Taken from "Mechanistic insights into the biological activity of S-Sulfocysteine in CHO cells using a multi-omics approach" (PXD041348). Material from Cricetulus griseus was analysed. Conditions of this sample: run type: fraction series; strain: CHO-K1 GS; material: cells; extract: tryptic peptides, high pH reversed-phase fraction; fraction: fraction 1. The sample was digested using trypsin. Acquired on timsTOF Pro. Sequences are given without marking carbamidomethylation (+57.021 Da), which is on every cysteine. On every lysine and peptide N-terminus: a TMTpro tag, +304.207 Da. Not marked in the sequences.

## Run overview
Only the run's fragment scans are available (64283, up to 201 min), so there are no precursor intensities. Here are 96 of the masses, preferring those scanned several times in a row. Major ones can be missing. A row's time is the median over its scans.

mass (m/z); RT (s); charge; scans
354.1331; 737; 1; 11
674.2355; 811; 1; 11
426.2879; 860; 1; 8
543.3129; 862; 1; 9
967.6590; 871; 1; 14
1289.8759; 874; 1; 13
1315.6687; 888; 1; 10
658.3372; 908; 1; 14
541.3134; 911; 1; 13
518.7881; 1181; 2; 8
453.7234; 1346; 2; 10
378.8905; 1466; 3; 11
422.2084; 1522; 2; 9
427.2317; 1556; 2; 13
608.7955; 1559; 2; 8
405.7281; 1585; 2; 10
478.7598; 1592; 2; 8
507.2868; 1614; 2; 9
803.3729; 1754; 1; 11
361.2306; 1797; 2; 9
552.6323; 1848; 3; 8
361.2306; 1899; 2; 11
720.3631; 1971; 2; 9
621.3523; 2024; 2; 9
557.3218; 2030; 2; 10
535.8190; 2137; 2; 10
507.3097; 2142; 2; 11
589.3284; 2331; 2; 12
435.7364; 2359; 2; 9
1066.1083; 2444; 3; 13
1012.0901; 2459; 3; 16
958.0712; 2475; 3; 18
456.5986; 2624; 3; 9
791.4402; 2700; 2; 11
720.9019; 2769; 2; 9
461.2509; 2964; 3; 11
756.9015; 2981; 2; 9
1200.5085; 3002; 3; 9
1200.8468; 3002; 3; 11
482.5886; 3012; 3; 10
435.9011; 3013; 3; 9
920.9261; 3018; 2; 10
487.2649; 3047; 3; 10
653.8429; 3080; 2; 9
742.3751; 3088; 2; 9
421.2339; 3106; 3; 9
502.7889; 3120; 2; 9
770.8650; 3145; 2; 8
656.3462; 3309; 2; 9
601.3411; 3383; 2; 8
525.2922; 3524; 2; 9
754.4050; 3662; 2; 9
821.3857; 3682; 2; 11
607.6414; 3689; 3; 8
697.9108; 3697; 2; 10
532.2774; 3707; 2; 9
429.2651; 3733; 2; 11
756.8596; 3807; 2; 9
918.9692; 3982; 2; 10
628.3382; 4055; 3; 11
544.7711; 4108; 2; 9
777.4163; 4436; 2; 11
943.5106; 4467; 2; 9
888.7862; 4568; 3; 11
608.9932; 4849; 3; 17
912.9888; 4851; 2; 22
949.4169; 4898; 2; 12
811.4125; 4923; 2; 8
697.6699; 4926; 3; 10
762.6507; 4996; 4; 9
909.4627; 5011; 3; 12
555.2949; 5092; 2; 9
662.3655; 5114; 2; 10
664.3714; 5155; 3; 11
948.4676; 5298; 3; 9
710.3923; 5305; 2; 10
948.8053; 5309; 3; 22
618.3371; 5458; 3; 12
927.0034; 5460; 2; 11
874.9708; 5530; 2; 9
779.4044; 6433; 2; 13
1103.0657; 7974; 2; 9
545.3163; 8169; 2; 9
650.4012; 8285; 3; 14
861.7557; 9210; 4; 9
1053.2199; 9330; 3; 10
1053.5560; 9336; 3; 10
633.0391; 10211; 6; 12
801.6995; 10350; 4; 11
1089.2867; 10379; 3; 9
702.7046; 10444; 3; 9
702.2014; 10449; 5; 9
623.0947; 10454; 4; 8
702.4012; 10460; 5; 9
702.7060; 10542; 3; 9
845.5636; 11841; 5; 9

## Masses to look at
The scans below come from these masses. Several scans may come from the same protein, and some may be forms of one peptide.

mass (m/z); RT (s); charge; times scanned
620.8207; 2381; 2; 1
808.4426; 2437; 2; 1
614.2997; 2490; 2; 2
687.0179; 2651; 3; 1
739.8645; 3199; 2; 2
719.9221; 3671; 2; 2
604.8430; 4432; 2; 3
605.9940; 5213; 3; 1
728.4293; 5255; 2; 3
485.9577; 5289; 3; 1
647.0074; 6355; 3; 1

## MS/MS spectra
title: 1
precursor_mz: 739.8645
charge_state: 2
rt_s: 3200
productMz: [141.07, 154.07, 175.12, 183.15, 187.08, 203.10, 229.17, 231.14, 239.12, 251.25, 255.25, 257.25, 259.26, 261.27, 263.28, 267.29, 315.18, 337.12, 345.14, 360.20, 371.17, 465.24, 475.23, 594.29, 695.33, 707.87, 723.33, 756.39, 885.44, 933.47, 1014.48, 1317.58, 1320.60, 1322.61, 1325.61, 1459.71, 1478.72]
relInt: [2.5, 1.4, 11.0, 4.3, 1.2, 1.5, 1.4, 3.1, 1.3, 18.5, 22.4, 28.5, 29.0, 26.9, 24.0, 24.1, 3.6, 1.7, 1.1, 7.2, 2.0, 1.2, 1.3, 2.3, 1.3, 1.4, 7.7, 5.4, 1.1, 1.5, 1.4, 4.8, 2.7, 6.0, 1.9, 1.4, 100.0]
Fragment matches: 1478.72 [p+], 175.12 [y1+], 723.33 [b3+], 360.20 [y3+], 756.39 [y7+], 594.29 [b2+], 933.47 [b5+], 1014.48 [y9+], 475.23 [y4+], 695.33 [a3+], 465.24 [b1+], 885.44 [y8+]
Peptide candidates:
1. CEEPLADGQR, probability 90%
Source protein: peptidylprolyl isomerase (I79_010268, G3HI06)

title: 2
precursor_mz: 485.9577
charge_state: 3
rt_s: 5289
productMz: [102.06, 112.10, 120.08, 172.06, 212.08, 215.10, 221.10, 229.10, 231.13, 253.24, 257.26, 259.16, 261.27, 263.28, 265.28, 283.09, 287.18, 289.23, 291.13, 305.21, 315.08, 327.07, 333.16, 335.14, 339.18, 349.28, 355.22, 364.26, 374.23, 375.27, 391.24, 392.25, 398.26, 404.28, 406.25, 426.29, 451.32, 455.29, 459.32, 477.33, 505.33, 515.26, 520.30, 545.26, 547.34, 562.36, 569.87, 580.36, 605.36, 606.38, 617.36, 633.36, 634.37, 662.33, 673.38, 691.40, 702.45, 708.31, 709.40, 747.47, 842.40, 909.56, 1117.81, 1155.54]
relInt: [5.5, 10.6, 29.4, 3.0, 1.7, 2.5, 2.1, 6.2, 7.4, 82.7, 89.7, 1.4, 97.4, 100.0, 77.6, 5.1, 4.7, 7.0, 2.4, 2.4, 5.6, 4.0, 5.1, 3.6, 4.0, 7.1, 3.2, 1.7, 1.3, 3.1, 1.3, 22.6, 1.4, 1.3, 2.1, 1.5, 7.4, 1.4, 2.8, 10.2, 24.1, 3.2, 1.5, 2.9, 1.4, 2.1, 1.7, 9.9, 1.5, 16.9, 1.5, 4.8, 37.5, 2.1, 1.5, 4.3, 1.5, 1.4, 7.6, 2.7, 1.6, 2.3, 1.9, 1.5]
Fragment matches: 634.37 [b3+], 505.33 [b2+], 392.25 [b1+], 606.38 [a3+], 477.33 [a2+], 580.36 [y2+], 709.40 [y3+], 451.32 [y1+], 102.06 [imm E], 691.40 [y3-H2O+], 747.47 [b4+], 305.21 [whole tag], 562.36 [y2-H2O+]
Peptide candidates:
1. SLEIEEK, probability 99%
Source protein: Serine/threonine-protein phosphatase 2A 55 kDa regulatory subunit B (I79_015996, G3HY75)

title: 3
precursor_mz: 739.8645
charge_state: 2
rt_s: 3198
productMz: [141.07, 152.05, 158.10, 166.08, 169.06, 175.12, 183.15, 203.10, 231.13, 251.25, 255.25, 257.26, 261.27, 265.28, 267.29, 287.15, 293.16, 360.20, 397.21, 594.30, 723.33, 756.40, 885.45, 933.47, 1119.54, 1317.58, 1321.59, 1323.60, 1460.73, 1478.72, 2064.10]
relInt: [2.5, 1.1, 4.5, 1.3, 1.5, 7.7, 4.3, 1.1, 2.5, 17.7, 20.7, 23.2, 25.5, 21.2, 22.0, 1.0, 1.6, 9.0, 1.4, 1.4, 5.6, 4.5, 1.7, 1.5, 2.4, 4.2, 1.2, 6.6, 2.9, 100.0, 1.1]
The same precursor as scan 1 and at about the same time. Shared peaks include that scan's b2+, b3+, b5+, y1+, y3+, y7+ and y8+.
Fragment matches: 1478.72 [p+], 360.20 [y3+], 175.12 [y1+], 723.33 [b3+], 756.40 [y7+], 158.10 [y1-NH3+], 1119.54 [b7+], 885.45 [y8+], 933.47 [b5+], 594.30 [b2+]
Peptide candidates:
1. CEEPLADGQR, probability 90%
Source protein: peptidylprolyl isomerase (I79_010268, G3HI06)

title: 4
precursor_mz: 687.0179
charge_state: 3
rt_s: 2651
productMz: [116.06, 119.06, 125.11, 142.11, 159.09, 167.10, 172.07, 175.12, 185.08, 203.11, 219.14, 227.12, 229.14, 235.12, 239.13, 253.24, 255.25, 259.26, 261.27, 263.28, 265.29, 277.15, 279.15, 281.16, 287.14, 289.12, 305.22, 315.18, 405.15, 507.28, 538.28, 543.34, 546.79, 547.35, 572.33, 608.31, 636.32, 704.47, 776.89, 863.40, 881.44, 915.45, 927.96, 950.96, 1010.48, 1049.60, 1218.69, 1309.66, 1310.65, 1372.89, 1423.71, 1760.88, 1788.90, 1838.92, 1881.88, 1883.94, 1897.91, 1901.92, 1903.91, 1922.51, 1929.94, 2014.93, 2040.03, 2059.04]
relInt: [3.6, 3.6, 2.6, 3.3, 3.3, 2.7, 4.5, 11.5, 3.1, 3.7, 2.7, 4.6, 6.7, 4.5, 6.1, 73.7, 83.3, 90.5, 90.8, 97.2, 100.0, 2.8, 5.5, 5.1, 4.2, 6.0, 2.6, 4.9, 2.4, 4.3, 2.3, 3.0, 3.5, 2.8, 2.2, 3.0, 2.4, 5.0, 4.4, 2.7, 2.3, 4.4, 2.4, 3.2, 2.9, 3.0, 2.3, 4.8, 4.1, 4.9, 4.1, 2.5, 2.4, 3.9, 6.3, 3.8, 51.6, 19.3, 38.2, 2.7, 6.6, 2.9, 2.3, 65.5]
Fragment matches: 2059.04 [p+], 175.12 [y1+], 704.47 [y3+], 776.89 [y11++], 507.28 [b2+], 1423.71 [y10+], 608.31 [a3+], 1049.60 [y6+], 1010.48 [b7+], 863.40 [b6-H2O+], 305.22 [whole tag], 636.32 [b3+]
Peptide candidates:
1. SDESGTEETDKPR, probability 90%
Source protein: THO complex subunit 2 (Thoc2, A0A8C2M7L1)

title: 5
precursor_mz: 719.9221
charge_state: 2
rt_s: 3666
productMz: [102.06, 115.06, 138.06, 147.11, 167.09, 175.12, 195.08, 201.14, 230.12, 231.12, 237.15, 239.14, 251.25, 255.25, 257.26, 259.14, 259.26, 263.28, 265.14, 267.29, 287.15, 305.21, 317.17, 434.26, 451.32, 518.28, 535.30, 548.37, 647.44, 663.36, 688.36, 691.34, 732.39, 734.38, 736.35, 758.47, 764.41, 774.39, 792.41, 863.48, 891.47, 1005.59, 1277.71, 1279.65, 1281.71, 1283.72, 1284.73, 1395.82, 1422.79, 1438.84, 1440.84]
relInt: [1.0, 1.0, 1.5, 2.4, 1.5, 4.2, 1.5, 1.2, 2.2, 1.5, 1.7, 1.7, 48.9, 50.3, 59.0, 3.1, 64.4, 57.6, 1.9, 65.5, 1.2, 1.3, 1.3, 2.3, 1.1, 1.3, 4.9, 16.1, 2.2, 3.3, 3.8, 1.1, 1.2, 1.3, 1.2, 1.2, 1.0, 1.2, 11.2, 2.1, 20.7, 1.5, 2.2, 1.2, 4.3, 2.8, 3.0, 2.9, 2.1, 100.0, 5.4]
Fragment matches: 1438.84 [p+], 891.47 [b5+], 548.37 [y2+], 792.41 [b4+], 535.30 [b2+], 663.36 [b3+], 434.26 [b1+], 647.44 [y3+], 863.48 [a5+], 1005.59 [y6+], 774.39 [b4-H2O+], 758.47 [y4-H2O+], 451.32 [y1+], 764.41 [a4+]
Peptide candidates:
1. ETQEVPK, probability 90%
Source protein: peptidylprolyl isomerase (I79_010268, G3HI06)

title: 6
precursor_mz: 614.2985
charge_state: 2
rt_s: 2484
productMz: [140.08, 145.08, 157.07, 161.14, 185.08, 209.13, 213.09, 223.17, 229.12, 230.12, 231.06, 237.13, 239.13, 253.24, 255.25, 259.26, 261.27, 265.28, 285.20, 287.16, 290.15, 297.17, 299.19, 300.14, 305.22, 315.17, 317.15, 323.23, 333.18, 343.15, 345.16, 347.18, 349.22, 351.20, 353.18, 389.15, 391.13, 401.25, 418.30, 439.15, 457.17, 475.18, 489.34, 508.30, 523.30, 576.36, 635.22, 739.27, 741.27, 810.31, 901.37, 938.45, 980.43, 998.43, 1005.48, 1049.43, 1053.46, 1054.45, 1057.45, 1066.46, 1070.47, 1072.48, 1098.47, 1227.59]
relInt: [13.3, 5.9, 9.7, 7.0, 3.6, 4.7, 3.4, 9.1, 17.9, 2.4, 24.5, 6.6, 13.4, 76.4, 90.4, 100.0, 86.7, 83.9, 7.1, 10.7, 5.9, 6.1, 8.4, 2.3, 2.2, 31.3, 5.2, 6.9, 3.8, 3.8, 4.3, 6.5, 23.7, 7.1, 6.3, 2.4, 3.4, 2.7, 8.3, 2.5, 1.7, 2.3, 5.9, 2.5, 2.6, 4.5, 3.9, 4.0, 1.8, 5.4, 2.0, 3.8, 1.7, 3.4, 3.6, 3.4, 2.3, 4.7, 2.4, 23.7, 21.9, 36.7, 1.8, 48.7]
Fragment matches: 1227.59 [p+], 418.30 [b1+], 290.15 [y2+], 489.34 [b2+], 810.31 [y7+], 576.36 [b3+], 739.27 [y6+], 635.22 [y5-NH3+], 938.45 [b6+], 475.18 [y4-NH3+]
Peptide candidates:
1. LASCSDDR, probability 90%
Source protein: Probable cytosolic iron-sulfur protein assembly protein CIAO1 (Ciao1, A0A3L7HFF9)

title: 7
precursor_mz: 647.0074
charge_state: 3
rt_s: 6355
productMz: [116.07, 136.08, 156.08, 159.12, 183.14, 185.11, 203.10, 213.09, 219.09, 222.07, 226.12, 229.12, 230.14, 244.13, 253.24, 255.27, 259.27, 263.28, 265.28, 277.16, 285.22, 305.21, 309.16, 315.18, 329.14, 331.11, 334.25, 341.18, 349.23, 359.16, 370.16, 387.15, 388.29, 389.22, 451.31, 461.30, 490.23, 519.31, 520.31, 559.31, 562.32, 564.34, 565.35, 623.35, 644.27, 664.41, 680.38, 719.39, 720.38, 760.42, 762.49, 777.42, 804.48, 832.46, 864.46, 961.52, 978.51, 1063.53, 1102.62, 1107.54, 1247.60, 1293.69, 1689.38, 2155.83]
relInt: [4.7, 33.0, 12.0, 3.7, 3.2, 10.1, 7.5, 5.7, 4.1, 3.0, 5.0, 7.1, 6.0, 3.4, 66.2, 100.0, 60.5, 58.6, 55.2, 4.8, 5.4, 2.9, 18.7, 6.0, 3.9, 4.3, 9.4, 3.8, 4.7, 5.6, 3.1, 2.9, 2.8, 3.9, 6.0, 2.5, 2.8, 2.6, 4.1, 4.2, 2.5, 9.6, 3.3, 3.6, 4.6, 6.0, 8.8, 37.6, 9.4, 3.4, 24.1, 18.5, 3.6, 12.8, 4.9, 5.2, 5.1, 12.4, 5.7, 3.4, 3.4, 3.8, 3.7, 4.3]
Fragment matches: 719.39 [b4+], 136.08 [imm Y], 777.42 [y7+], 832.46 [b5+], 680.38 [y6+], 961.52 [b6+], 978.51 [y9+], 864.46 [y8+], 389.22 [y7++], 804.48 [a5+], 623.35 [y5+], 1107.54 [y10+], 305.21 [whole tag], 519.31 [b2+]
Peptide candidates:
1. DVEALENSPGATYIR, probability 99%
Source protein: Signal recognition particle subunit SRP72 (Srp72, A0A061IR05)

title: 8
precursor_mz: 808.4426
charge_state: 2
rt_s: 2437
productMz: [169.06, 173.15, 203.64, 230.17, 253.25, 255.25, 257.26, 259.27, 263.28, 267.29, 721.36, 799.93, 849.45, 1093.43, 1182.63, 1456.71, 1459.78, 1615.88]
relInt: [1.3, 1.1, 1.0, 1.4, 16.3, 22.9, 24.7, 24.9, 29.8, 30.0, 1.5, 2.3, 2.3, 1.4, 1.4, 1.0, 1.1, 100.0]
Fragment matches: 1615.88 [p+], 799.93 [p-NH3++], 721.36 [b4+], 1182.63 [y8+]
Peptide candidates:
1. EASEQTQSK, probability 75%
Source protein: peptidylprolyl isomerase (I79_010268, G3HI06), if the peptide is right

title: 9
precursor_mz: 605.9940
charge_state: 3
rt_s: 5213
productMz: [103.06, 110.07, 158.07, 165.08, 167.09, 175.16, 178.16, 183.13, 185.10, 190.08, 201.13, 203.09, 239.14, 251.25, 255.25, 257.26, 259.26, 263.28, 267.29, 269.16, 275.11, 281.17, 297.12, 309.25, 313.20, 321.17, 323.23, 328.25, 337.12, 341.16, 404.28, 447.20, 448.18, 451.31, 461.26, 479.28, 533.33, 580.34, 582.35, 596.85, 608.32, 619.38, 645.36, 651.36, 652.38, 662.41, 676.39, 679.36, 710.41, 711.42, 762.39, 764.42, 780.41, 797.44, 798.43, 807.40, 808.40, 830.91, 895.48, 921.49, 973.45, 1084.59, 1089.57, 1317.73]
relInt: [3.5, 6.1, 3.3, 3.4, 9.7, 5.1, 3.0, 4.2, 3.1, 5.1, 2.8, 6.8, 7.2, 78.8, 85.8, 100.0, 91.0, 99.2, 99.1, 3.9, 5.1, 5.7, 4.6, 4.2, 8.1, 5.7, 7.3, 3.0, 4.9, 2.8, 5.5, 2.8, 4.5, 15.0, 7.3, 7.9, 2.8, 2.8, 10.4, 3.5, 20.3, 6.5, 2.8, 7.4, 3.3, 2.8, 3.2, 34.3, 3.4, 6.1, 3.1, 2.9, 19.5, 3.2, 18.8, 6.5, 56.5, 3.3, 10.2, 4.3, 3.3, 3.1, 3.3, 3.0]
Fragment matches: 808.40 [b5+], 679.36 [b4+], 608.32 [b3+], 780.41 [a5+], 798.43 [y4+], 451.31 [y1+], 582.35 [y2+], 895.48 [y5+], 479.28 [b2+], 651.36 [a4+], 461.26 [b2-H2O+], 711.42 [y3+], 921.49 [b6+], 580.34 [a3+]
Peptide candidates:
1. SSEAEIPSEMK, probability 99%
Source protein: peptidylprolyl isomerase (I79_010268, G3HI06)

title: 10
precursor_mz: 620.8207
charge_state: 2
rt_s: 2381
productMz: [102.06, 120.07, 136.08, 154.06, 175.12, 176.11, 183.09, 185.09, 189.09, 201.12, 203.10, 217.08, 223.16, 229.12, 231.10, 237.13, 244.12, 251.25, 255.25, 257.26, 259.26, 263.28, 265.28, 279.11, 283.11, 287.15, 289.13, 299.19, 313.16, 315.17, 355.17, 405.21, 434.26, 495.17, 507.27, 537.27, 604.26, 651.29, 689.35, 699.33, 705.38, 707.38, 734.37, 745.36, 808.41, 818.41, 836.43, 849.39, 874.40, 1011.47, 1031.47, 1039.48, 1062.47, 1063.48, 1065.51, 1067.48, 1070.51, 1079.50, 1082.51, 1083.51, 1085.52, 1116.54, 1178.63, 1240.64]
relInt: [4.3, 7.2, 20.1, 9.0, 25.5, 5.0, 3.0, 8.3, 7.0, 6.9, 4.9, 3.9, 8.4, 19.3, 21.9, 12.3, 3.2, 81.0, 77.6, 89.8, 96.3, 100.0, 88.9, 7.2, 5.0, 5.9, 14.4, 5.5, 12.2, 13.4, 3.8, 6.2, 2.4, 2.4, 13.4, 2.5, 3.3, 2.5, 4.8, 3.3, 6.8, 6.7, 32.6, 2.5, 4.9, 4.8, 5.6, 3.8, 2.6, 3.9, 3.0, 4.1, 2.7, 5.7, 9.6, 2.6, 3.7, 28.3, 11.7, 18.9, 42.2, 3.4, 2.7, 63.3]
Fragment matches: 1240.64 [p+], 734.37 [y6+], 175.12 [y1+], 507.27 [b2+], 707.38 [b4+], 405.21 [y3+], 836.43 [b5+], 818.41 [b5-H2O+], 102.06 [imm E], 849.39 [y7+], 604.26 [y5-NH3+]
Peptide candidates:
1. SDISETER, probability 70%
Source protein: THO complex subunit 2 (Thoc2, A0A8C2M7L1), if the peptide is right

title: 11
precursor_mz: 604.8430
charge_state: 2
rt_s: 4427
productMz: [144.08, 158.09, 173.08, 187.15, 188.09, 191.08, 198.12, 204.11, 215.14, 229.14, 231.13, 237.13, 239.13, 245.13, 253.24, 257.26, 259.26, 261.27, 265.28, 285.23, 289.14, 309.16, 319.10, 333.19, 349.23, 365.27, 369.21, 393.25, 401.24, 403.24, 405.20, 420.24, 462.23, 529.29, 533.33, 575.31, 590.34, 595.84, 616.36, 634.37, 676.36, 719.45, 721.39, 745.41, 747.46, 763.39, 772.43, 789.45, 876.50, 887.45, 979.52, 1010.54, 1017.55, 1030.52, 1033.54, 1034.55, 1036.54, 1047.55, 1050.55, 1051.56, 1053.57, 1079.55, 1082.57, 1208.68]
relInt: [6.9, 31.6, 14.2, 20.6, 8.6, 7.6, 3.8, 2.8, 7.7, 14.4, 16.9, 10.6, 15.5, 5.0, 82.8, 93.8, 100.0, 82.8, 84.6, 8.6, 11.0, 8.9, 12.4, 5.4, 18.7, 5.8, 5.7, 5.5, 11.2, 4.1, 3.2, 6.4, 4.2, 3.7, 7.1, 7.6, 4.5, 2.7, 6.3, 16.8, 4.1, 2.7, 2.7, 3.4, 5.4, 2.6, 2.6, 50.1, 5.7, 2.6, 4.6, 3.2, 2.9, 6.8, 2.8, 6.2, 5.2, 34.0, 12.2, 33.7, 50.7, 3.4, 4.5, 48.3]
Fragment matches: 789.45 [y7+], 1208.68 [p+], 158.09 [y1-NH3+], 634.37 [b3+], 575.31 [y5+], 533.33 [b2+], 420.24 [b1+], 616.36 [b3-H2O+], 876.50 [b5+], 747.46 [b4+], 333.19 [y3+], 462.23 [y4+], 676.36 [y6+], 595.84 [p-H2O++]
Peptide candidates:
1. DITLEASR, probability 99%
Source protein: Serine/threonine-protein phosphatase 2A 55 kDa regulatory subunit B (I79_015996, G3HY75)

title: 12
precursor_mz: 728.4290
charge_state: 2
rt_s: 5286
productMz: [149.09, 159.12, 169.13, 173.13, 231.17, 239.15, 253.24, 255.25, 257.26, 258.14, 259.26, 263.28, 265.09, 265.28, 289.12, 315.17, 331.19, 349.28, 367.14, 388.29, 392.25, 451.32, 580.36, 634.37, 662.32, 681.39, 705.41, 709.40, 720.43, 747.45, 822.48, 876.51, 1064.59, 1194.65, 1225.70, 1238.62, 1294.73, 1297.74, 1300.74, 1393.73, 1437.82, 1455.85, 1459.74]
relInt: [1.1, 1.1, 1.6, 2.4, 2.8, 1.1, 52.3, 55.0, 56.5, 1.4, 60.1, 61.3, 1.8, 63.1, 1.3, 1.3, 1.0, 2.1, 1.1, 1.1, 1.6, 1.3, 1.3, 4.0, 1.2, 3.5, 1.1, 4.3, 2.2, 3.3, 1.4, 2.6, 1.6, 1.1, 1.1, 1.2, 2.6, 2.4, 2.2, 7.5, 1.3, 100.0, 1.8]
The same neutral mass as scan 2, in a different charge state and at about the same time. Recurring here: scan 2's b1+, b3+, y1+, y2+ and y3+.
Fragment matches: 1455.85 [p+], 709.40 [y3+], 634.37 [b3+], 747.45 [b4+], 876.51 [b5+], 392.25 [b1+], 822.48 [y4+], 451.32 [y1+], 580.36 [y2+]
Peptide candidates:
1. SLEIEEK, probability 85%
Source protein: Serine/threonine-protein phosphatase 2A 55 kDa regulatory subunit B (I79_015996, G3HY75)

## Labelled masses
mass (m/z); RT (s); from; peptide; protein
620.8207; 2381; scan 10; SDISETER (uncertain); Thoc2, if the peptide is right
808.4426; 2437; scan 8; EASEQTQSK (uncertain); peptidylprolyl isomerase (G3HI06), if the peptide is right
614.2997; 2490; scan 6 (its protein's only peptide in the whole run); LASCSDDR; Ciao1 (rests on one peptide)
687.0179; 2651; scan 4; SDESGTEETDKPR; Thoc2
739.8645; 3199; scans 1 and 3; CEEPLADGQR; peptidylprolyl isomerase (G3HI06)
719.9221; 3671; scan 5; ETQEVPK; peptidylprolyl isomerase (G3HI06)
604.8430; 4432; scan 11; DITLEASR; Serine/threonine-protein phosphatase 2A 55 kDa regulatory subunit B (G3HY75)
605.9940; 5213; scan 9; SSEAEIPSEMK; peptidylprolyl isomerase (G3HI06)
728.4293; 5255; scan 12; SLEIEEK; Serine/threonine-protein phosphatase 2A 55 kDa regulatory subunit B (G3HY75)
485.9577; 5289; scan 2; SLEIEEK; Serine/threonine-protein phosphatase 2A 55 kDa regulatory subunit B (G3HY75)
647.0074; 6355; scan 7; DVEALENSPGATYIR; Srp72

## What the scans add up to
- Scans 1, 3, 5 and 9: 3 peptides of peptidylprolyl isomerase (I79_010268, G3HI06). These scans cover residues 938-944, 976-986 and 1023-1032 of its 1225 residues. Scan 8 may belong here too.
- Scans 2, 11 and 12: 2 peptides of Serine/threonine-protein phosphatase 2A 55 kDa regulatory subunit B (I79_015996, G3HY75). These scans cover residues 99-105 and 386-393 of its 457 residues.